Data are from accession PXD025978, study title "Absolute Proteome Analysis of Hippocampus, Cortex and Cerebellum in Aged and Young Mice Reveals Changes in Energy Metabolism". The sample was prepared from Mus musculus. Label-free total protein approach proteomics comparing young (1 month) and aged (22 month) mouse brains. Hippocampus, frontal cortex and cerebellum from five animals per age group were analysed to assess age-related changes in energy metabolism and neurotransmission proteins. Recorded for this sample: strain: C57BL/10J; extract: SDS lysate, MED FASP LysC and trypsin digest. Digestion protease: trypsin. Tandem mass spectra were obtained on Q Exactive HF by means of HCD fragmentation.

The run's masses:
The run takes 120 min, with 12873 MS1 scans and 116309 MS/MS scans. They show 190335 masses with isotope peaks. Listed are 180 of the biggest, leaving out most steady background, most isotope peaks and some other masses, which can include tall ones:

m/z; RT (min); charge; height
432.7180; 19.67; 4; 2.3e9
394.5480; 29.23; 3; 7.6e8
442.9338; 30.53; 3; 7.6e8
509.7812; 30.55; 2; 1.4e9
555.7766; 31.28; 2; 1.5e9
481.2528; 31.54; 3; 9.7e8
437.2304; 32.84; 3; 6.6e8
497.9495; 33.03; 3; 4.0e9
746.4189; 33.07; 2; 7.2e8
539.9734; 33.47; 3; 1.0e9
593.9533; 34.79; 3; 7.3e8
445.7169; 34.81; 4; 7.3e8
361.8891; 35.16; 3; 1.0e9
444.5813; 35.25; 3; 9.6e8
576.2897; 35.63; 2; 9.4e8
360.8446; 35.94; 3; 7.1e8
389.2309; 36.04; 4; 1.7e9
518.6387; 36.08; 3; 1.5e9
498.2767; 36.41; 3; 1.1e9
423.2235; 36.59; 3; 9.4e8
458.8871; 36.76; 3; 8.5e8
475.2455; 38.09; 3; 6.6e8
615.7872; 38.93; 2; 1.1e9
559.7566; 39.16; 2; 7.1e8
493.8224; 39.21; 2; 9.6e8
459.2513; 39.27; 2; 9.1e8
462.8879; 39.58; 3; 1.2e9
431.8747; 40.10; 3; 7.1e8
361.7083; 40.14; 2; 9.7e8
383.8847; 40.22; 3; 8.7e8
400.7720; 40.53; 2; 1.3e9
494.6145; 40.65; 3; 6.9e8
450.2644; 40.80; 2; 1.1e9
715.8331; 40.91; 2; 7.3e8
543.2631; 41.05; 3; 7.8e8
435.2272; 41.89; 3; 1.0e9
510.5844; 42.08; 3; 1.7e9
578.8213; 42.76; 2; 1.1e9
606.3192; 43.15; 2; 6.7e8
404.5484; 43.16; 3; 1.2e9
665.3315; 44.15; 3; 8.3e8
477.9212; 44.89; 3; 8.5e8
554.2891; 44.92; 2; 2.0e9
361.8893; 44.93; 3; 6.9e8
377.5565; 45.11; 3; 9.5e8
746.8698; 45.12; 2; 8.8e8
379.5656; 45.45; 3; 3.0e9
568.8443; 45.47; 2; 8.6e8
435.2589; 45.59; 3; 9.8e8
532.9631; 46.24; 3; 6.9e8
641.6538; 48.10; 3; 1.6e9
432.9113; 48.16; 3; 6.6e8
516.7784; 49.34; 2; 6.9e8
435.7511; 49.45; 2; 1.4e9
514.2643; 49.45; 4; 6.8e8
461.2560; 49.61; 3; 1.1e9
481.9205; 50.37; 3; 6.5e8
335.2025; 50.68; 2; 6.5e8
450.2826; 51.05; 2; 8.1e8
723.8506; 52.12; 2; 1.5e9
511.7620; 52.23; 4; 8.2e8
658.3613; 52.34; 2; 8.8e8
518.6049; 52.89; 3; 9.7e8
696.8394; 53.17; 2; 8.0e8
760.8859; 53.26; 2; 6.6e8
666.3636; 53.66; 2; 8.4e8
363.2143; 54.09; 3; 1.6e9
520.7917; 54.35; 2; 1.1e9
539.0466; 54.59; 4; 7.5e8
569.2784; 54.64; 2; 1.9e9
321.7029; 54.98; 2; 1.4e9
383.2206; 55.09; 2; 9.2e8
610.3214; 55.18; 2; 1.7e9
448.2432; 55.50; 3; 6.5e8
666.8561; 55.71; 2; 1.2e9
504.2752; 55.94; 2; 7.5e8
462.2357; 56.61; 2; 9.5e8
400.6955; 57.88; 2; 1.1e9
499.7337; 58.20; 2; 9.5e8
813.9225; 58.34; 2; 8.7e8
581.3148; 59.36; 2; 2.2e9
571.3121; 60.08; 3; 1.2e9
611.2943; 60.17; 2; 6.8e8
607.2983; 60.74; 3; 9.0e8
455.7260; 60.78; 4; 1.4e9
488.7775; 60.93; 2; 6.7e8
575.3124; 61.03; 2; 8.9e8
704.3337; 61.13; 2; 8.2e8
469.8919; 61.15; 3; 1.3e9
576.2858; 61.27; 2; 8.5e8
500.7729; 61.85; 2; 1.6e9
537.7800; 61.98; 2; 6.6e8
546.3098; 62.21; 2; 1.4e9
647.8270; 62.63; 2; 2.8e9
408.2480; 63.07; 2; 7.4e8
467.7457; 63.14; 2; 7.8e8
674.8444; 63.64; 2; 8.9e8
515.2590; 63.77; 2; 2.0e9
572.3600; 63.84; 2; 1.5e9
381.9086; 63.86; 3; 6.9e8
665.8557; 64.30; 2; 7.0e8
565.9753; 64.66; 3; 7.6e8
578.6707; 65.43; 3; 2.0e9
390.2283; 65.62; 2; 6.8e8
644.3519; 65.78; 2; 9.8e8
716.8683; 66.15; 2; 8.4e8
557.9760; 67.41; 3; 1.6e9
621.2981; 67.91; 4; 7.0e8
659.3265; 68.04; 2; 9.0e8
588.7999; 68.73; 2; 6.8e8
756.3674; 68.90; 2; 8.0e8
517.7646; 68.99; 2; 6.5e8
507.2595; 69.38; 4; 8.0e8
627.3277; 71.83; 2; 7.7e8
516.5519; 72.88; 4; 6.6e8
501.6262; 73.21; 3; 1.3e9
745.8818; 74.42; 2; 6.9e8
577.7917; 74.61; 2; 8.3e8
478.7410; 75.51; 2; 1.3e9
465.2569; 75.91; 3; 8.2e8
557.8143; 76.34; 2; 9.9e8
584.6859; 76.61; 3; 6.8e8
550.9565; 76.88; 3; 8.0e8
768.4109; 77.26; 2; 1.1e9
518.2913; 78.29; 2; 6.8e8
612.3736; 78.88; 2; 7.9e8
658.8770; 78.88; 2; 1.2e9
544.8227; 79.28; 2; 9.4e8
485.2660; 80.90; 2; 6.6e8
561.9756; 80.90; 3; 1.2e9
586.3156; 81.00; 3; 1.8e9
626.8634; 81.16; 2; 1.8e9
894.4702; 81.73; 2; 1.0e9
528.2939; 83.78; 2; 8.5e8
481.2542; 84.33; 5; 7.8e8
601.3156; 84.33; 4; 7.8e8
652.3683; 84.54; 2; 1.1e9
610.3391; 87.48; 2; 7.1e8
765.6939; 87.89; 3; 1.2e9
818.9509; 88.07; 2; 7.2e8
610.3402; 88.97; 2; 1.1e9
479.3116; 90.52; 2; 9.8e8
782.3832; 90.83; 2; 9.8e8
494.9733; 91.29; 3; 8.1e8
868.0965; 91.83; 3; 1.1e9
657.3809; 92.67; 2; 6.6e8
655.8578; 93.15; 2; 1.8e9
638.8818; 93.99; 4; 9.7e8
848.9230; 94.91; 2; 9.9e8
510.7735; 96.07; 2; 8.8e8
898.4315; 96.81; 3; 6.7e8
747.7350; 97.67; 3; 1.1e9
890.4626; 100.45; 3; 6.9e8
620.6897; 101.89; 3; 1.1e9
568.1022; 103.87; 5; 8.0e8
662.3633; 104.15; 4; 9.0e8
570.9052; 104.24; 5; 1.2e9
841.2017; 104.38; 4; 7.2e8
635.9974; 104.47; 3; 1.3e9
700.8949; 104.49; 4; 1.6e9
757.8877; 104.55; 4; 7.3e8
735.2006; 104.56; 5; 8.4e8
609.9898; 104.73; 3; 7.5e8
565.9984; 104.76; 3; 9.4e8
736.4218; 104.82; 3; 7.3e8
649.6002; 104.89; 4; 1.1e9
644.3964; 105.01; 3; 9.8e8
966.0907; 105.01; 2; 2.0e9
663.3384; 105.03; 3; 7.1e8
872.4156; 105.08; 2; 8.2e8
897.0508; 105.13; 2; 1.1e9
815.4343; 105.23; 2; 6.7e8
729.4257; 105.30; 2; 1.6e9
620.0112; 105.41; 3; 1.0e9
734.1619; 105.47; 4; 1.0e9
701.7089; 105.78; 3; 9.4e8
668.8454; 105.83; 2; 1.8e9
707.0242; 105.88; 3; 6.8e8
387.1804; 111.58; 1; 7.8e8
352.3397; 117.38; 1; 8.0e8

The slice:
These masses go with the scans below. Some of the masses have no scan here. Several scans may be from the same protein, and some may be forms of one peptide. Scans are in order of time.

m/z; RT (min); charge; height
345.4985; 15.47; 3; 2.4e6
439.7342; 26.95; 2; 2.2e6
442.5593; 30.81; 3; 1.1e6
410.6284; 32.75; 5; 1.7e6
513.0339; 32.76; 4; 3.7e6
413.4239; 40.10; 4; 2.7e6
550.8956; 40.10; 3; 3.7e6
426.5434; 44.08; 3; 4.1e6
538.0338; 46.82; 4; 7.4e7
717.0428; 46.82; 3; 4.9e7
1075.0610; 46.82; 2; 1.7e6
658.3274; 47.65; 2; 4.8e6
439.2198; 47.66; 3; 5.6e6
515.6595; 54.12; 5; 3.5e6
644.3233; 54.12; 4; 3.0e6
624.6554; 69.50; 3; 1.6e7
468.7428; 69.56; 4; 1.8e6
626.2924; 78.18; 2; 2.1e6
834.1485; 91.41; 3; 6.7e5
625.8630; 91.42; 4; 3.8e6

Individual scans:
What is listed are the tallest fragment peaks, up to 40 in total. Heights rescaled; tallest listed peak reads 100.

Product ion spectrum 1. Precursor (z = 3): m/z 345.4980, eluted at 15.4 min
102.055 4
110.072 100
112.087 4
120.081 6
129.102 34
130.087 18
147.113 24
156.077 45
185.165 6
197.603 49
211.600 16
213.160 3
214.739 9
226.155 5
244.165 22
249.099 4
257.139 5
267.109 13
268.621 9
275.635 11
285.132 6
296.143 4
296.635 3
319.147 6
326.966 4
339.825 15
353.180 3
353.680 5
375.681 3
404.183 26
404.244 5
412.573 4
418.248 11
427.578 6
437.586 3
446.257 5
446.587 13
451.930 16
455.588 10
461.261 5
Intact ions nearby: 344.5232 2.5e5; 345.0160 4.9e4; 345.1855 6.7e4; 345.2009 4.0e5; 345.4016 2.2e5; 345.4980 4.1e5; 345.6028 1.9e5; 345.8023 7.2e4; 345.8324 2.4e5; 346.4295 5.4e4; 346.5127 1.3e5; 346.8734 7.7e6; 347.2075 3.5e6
Ions assigned:
y1 +H 156.077
b2 +HF 285.132
b3 2+ +H 211.600
b4 2+ +N 268.621
b5 2+ +T 319.147
b6 2+ +L 375.681
y2-H2O 267.109
b3-H2O 404.183
a2 257.139
p-NH3 3+ 339.825
Imm-E 102.055
Imm-H 110.072
Imm-F 120.081
ID: HFHNTLEH (0.98)
Source protein: Vacuolar protein sorting-associated protein 35 (Vps35, Q9EQH3)

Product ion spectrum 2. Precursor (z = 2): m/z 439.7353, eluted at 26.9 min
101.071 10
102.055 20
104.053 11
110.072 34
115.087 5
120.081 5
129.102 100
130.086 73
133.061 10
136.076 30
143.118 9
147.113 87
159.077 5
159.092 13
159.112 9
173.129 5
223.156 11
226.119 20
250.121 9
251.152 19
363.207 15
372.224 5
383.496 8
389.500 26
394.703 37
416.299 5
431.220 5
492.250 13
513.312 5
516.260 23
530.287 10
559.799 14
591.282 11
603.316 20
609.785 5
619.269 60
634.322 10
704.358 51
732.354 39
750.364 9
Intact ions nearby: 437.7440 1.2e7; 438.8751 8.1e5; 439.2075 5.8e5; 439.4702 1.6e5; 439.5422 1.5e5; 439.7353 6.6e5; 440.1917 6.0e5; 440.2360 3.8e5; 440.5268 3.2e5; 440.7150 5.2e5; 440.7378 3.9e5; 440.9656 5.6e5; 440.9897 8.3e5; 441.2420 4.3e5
Ions assigned:
y1 +K 147.113
y3 +CL 363.207
y4 +E 492.250
b4 516.260
b5 +C 619.269
b6 +L 732.354
y1-H2O 129.102
y1-NH3 130.086
b4-NH3 2+ 250.121
a6 704.358
p-NH3 2+ 431.220
Imm-E 102.055
Imm-M 104.053
ID: RVMECLK (0.95)
Source protein: Vacuolar protein sorting-associated protein 35 (Vps35, Q9EQH3)

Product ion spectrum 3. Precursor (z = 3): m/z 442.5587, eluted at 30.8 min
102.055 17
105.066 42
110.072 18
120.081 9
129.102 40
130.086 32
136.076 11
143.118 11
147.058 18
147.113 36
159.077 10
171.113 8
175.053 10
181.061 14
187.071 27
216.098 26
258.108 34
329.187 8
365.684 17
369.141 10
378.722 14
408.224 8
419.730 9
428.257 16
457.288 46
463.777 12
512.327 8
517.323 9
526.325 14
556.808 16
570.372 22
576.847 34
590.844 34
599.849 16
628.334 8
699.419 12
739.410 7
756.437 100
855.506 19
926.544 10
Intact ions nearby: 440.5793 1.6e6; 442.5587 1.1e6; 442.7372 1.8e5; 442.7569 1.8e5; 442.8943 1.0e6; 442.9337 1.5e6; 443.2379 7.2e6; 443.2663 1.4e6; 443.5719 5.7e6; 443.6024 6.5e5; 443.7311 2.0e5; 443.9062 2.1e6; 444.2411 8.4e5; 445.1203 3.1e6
Ions assigned:
y1 +K 147.113
y7 2+ 419.730
b2 +AC 175.053
y1-H2O 129.102
y1-NH3 130.086
a2 147.058
Imm-E 102.055
Imm-H 110.072
ID: ACAELHQNVNVK (0.90)
Source protein: Vacuolar protein sorting-associated protein 35 (Vps35, Q9EQH3)

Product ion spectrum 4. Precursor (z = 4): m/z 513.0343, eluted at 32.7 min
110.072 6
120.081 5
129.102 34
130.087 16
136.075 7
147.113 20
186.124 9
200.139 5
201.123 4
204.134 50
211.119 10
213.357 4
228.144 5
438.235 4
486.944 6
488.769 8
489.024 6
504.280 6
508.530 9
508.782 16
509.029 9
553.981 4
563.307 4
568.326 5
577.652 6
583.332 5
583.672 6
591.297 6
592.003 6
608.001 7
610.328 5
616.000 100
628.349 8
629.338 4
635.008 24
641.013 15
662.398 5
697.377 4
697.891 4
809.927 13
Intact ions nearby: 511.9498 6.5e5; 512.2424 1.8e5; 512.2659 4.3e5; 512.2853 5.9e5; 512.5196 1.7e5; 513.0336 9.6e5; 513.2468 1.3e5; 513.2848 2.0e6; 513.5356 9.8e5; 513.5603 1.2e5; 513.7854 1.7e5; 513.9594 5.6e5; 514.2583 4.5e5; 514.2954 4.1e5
Ions assigned:
y1 +K 147.113
y2 +G 204.134
y14 3+ 486.944
y17 3+ +PHE 608.001
b2 +AR 228.144
b5 +PHE 591.297
b8 2+ +GAR 438.235
b15 3+ 553.981
b16 3+ +A 577.652
b17 3+ +D 616.000
b18 3+ +G 635.008
y1-H2O 129.102
y1-NH3 130.087
y2-H2O 186.124
b2-NH3 211.119
b13-NH3 2+ 697.891
a5 563.307
p-H2O 4+ 508.530
p-NH3 4+ 508.782
Imm-H 110.072
Imm-F 120.081
p-NH3 4+ 13C 509.029
ID: ARPHEGARPLRAVFTADGK (0.90)
Source protein: Coronin-6 (Coro6, Q920M5)

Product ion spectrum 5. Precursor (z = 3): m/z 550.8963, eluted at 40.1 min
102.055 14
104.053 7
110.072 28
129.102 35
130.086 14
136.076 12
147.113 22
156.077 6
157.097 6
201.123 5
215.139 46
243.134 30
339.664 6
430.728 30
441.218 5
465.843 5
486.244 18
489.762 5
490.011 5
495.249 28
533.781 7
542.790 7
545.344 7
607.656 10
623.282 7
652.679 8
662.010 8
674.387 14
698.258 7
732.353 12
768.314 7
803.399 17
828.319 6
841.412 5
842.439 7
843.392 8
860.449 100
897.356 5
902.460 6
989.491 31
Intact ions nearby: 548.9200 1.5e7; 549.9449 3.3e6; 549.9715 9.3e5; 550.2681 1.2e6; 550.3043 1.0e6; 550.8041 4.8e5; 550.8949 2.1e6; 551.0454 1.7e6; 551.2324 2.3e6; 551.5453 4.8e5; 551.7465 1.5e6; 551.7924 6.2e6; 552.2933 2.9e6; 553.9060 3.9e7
Ions assigned:
y1 +K 147.113
y3 +YM 441.218
y6 +CSH 768.314
y7 +E 897.356
y11 2+ 698.258
y11 3+ 465.843
b2 +GV 157.097
b6 623.282
y1-NH3 130.086
a2 129.102
Imm-E 102.055
Imm-M 104.053
Imm-H 110.072
Imm-Y 136.076
ID: GVVHDDMECSHYMK (0.99)
Source protein: Methionine aminopeptidase 2 (Metap2, O08663)

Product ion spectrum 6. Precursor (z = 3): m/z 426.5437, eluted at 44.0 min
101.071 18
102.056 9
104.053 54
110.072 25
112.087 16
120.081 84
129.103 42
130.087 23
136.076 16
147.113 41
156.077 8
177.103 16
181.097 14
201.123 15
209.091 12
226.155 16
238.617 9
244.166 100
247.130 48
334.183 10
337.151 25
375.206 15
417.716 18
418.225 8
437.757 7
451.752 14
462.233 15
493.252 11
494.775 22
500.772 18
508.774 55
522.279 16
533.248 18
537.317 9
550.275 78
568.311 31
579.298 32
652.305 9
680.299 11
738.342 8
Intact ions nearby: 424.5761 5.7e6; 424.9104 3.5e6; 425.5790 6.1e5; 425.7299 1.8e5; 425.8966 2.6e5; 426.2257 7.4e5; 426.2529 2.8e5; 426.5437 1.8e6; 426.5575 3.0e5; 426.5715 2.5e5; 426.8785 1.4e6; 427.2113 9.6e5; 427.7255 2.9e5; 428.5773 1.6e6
Ions assigned:
y1 +K 147.113
y2 +P 244.166
y3 +M 375.206
y4 +F 522.279
y5 +G 579.298
y8 2+ +RGM 462.233
y1-H2O 129.103
y1-NH3 130.087
y2-H2O 226.155
b2-H2O 209.091
b3-H2O 337.151
b4-H2O 493.252
b4-H2O 2+ 247.130
b5-H2O 550.275
b7-H2O 738.342
a1 102.056
Imm-Q 101.071
Imm-M 104.053
Imm-R-NH3 112.087
Imm-F 120.081
ID: EPQRGMGFMPK (0.99)
Source protein: Coronin-6 (Coro6, Q920M5)

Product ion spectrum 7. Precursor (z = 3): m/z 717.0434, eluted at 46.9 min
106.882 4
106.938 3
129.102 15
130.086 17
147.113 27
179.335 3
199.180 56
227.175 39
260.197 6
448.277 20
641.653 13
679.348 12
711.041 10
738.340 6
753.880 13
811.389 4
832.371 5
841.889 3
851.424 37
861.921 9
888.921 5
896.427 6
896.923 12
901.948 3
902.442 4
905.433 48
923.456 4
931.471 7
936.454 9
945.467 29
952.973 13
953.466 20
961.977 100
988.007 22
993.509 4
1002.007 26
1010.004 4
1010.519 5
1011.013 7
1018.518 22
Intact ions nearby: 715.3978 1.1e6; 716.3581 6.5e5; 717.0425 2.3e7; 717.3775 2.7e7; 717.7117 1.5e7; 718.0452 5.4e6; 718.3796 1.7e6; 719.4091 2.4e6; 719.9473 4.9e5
Ions assigned:
y1 +K 147.113
y2 +L 260.197
y4 +TS 448.277
y13 2+ 753.880
y14 2+ +D 811.389
y15 2+ +T 861.921
y16 2+ +S 905.433
y17 2+ +L 961.977
y17 3+ 641.653
y18 2+ +L 1018.518
y18 3+ 679.348
b2 +LL 227.175
b15 2+ 851.424
b16 2+ +T 901.948
b17 2+ +S 945.467
b18 2+ +L 1002.007
y1-H2O 129.102
y1-NH3 130.086
y16-H2O 2+ 896.427
y16-NH3 2+ 896.923
y17-H2O 2+ 952.973
y17-NH3 2+ 953.466
y18-NH3 2+ 1010.004
b17-H2O 2+ 936.454
a2 199.180
p-H2O 3+ 711.041
b16 2+ 13C 902.442
ID: LLLSTDSARQSREEDTSLK (0.99)
Source protein: Amino acid transporter heavy chain SLC3A2 (Slc3a2, P10852)

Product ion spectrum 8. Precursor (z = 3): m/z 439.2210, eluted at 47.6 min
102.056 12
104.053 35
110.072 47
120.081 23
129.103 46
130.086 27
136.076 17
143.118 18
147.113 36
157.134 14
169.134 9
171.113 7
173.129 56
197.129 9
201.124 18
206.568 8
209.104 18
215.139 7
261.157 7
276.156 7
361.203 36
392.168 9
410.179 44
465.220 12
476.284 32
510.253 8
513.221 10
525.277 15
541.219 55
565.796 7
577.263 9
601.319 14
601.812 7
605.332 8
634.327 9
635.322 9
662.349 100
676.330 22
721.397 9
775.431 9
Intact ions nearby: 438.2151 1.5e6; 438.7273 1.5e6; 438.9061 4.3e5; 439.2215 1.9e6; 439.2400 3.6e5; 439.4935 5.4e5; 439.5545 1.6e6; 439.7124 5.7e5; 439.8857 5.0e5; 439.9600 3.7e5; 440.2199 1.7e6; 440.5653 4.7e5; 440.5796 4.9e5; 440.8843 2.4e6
Ions assigned:
y4 476.284
y5 +E 605.332
y6 +G 662.349
y7 +L 775.431
b2 +HA 209.104
b4 +SN 410.179
b5 +M 541.219
b4-H2O 392.168
a5 513.221
int LG-CO 143.118
int LG 171.113
Imm-E 102.056
Imm-M 104.053
Imm-H 110.072
ID: HASNMLGELRTS (0.99)
Source protein: Vacuolar protein sorting-associated protein 35 (Vps35, Q9EQH3)

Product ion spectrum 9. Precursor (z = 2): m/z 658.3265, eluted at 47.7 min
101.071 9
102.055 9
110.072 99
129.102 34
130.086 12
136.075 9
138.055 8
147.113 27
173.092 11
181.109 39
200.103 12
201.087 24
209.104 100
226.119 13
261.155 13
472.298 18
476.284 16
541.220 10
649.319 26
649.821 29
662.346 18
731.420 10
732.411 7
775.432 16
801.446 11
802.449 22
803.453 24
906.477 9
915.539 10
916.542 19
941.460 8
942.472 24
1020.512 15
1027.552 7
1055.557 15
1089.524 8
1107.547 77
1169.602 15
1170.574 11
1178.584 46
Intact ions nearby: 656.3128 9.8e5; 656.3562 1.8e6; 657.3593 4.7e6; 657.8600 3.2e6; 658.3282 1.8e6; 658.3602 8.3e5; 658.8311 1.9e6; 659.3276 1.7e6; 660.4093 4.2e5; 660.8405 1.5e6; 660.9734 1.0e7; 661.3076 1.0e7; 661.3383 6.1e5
The same neutral mass as scan 8, at another charge and at about the same time. Shared peaks include scan 8's b2, b5, y4, y6 and y7.
Ions assigned:
y4 476.284
y6 +GE 662.346
y7 +L 775.432
y8 +M 906.477
y9 +N 1020.512
y10 +S 1107.547
y11 +A 1178.584
b2 +HA 209.104
b5 +SNM 541.220
y10-H2O 1089.524
a2 181.109
p-H2O 2+ 649.319
p-NH3 2+ 649.821
Imm-E 102.055
Imm-H 110.072
ID: HASNMLGELRTS (0.99)
Source protein: Vacuolar protein sorting-associated protein 35 (Vps35, Q9EQH3)

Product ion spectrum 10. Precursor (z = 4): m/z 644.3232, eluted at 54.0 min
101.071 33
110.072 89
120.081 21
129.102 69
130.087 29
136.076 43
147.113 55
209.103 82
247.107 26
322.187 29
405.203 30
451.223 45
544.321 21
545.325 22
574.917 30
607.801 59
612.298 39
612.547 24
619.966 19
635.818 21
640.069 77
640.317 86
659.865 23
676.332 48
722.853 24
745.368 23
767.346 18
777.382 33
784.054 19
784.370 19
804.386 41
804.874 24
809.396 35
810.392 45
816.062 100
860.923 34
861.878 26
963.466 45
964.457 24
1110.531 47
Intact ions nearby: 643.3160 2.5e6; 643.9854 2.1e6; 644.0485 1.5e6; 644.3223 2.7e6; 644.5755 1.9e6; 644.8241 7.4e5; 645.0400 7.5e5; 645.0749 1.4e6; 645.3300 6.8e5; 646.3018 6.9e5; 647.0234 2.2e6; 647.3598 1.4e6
Ions assigned:
y1 +K 147.113
y7 777.382
y8 +W 963.466
y9 +F 1110.531
y20 3+ 745.368
y22 3+ +PD 816.062
y22 4+ 612.298
b12 2+ 607.801
b13 2+ +H 676.332
b13 3+ 451.223
y1-H2O 129.102
y1-NH3 130.087
p-NH3 4+ 640.069
int AH 209.103
int AHL 322.187
Imm-Q 101.071
Imm-H 110.072
Imm-F 120.081
y22 4+ 13C 612.547
p-NH3 4+ 13C 640.317
ID: KPDQGRAVSTCAHLFWSGRNTDK (0.90)
Source protein: Vacuolar protein sorting-associated protein 35 (Vps35, Q9EQH3)

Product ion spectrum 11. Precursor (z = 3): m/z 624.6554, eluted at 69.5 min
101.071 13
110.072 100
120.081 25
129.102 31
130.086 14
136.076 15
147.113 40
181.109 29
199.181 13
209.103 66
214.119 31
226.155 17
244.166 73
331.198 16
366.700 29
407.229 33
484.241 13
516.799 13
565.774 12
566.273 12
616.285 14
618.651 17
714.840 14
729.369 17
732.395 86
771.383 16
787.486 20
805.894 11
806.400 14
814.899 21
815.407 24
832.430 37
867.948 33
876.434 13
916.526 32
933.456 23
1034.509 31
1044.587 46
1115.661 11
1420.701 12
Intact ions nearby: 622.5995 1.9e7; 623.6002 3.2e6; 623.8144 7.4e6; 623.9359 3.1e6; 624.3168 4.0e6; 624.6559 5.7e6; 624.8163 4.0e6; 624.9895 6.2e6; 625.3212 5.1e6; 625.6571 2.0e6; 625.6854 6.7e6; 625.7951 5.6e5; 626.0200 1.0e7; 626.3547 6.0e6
Ions assigned:
y1 +K 147.113
y2 +P 244.166
y3 +S 331.198
y9 2+ 516.799
y15 2+ 832.430
y16 2+ +A 867.948
b2 +HA 209.103
b13 2+ 714.840
b14 2+ +L 771.383
b15 2+ +S 814.899
y1-H2O 129.102
y1-NH3 130.086
y2-H2O 226.155
b15-H2O 2+ 805.894
a2 181.109
p-H2O 3+ 618.651
Imm-H 110.072
b15-H2O 2+ 13C 806.400
b15 2+ 13C 815.407
ID: HASNMLGELRTSMLSPK (0.90)
Source protein: Vacuolar protein sorting-associated protein 35 (Vps35, Q9EQH3)

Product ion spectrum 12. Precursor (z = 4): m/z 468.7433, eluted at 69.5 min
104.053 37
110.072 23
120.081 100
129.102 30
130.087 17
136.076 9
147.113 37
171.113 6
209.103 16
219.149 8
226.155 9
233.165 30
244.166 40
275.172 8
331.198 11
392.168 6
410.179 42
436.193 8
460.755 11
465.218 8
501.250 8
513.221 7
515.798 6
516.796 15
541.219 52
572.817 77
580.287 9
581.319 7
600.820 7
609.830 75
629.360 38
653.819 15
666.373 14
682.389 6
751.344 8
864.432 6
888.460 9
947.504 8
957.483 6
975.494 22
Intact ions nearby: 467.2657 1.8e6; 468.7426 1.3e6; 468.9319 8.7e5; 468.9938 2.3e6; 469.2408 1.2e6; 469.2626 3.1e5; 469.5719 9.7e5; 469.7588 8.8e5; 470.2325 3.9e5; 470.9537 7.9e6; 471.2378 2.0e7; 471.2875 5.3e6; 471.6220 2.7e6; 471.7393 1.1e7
The same neutral mass as scan 11, in a different charge state and at about the same time. Shared peaks include scan 11's b2, y1, y2, y3 and y9 2+.
Ions assigned:
y1 +K 147.113
y2 +P 244.166
y3 +S 331.198
y9 2+ 516.796
y10 2+ +E 581.319
y11 2+ +G 609.830
y12 2+ +L 666.373
b2 +HA 209.103
b4 +SN 410.179
b5 +M 541.219
y1-H2O 129.102
y1-NH3 130.087
y2-H2O 226.155
y11-H2O 2+ 600.820
b4-H2O 392.168
a5 513.221
int LG 171.113
Imm-M 104.053
Imm-H 110.072
ID: HASNMLGELRTSMLSPK (0.99)
Source protein: Vacuolar protein sorting-associated protein 35 (Vps35, Q9EQH3)

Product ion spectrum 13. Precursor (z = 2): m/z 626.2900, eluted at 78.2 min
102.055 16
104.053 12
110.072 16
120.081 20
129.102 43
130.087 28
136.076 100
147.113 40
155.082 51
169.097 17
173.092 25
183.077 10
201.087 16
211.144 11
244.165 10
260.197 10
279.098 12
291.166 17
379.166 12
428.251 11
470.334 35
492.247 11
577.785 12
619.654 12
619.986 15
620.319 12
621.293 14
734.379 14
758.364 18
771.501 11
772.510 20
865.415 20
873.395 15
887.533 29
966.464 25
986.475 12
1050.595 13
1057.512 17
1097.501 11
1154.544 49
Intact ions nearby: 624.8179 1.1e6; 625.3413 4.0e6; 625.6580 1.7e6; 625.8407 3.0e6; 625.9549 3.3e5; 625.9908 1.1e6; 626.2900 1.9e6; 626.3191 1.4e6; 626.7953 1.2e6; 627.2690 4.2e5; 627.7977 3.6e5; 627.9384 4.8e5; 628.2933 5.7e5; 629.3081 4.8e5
Ions assigned:
y1 +K 147.113
y3 +CE 379.166
y4 +I 492.247
y5 +E 621.293
y6 +I 734.379
y7 +M 865.415
y8 +T 966.464
y9 +M 1097.501
y10 +G 1154.544
b2 +PG 155.082
y1-H2O 129.102
y1-NH3 130.087
Imm-E 102.055
Imm-M 104.053
ID: PGMTMIEICEK (0.90)
Source protein: Methionine aminopeptidase 2 (Metap2, O08663)

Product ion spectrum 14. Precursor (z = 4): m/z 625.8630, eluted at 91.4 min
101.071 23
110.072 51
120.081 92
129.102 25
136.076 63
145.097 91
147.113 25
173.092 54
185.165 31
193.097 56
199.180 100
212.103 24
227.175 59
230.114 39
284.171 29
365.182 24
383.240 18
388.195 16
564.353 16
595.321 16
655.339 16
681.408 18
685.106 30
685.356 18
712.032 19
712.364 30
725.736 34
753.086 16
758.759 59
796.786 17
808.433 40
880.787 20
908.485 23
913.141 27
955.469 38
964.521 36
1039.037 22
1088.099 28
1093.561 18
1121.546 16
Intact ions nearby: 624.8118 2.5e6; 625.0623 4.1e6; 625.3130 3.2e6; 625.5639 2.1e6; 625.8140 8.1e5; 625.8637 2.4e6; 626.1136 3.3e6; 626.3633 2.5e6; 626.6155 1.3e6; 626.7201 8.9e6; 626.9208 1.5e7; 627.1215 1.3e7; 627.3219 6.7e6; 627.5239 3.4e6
Ions assigned:
y1 +K 147.113
y4 +ERY 595.321
y6 +NV 808.433
y8 +GV 964.521
y9 +E 1093.561
y19 2+ 1088.099
y19 3+ 725.736
y20 3+ +V 758.759
b2 +IL 227.175
y1-H2O 129.102
a2 199.180
Imm-Q 101.071
Imm-Y 136.076
ID: ILVGTNLVRLSQLEGVNVERYK (0.90)
Source protein: Vacuolar protein sorting-associated protein 35 (Vps35, Q9EQH3)

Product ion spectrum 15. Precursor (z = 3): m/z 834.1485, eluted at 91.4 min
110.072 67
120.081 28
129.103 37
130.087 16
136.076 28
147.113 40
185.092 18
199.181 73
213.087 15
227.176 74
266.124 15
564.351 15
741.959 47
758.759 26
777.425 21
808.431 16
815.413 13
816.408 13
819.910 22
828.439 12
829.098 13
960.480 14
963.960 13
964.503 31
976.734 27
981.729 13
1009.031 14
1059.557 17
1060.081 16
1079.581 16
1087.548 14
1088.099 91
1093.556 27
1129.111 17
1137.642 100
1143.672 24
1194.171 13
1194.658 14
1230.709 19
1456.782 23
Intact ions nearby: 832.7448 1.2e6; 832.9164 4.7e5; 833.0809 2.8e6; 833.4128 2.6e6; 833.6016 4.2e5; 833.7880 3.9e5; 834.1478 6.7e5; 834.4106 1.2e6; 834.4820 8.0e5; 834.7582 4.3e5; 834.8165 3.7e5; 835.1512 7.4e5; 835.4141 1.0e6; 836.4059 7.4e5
Same neutral mass as scan 14, in a different charge state and at about the same time. Shared peaks include scan 14's b2, y1, y6, y9, y19 2+ and y20 3+.
Ions assigned:
y1 +K 147.113
y6 808.431
y9 +EGV 1093.556
y19 2+ 1088.099
y20 2+ +V 1137.642
y20 3+ 758.759
y21 2+ +L 1194.171
b2 +IL 227.176
y1-H2O 129.103
y1-NH3 130.087
y19-NH3 2+ 1079.581
y20-NH3 2+ 1129.111
a2 199.181
Imm-Y 136.076
ID: ILVGTNLVRLSQLEGVNVERYK (0.90)
Source protein: Vacuolar protein sorting-associated protein 35 (Vps35, Q9EQH3)

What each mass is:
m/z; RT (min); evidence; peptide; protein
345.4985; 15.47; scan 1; HFHNTLEH; Vps35
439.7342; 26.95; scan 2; RVMECLK; Vps35
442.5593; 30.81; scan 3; ACAELHQNVNVK; Vps35
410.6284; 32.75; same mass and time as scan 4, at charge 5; ARPHEGARPLRAVFTADGK; Coro6
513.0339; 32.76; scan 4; ARPHEGARPLRAVFTADGK; Coro6
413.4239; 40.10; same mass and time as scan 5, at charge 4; GVVHDDMECSHYMK; Metap2
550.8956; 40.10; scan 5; GVVHDDMECSHYMK; Metap2
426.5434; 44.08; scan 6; EPQRGMGFMPK; Coro6
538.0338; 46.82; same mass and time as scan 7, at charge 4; LLLSTDSARQSREEDTSLK; Slc3a2
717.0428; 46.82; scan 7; LLLSTDSARQSREEDTSLK; Slc3a2
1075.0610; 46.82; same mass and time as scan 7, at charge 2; LLLSTDSARQSREEDTSLK; Slc3a2
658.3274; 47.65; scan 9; HASNMLGELRTS; Vps35
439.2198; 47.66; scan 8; HASNMLGELRTS; Vps35
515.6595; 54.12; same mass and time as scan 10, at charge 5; KPDQGRAVSTCAHLFWSGRNTDK; Vps35
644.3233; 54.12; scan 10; KPDQGRAVSTCAHLFWSGRNTDK; Vps35
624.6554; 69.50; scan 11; HASNMLGELRTSMLSPK; Vps35
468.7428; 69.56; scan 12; HASNMLGELRTSMLSPK; Vps35
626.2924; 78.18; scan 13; PGMTMIEICEK; Metap2
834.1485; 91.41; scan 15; ILVGTNLVRLSQLEGVNVERYK; Vps35
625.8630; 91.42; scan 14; ILVGTNLVRLSQLEGVNVERYK; Vps35

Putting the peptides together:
- Scans 1, 2, 3, 8, 9, 10, 11, 12, 14 and 15: 7 peptides of Vacuolar protein sorting-associated protein 35 (Vps35, Q9EQH3). These scans cover residues 45-61, 218-239, 285-296, 663-685, 695-701 and 769-776 of its 796 residues.
- Scans 4 and 6: 2 peptides of Coronin-6 (Coro6, Q920M5). These scans cover residues 214-232 and 313-323 of its 471 residues.
- Scans 5 and 13: 2 peptides of Methionine aminopeptidase 2 (Metap2, O08663). These scans cover residues 189-199 and 372-385 of its 478 residues.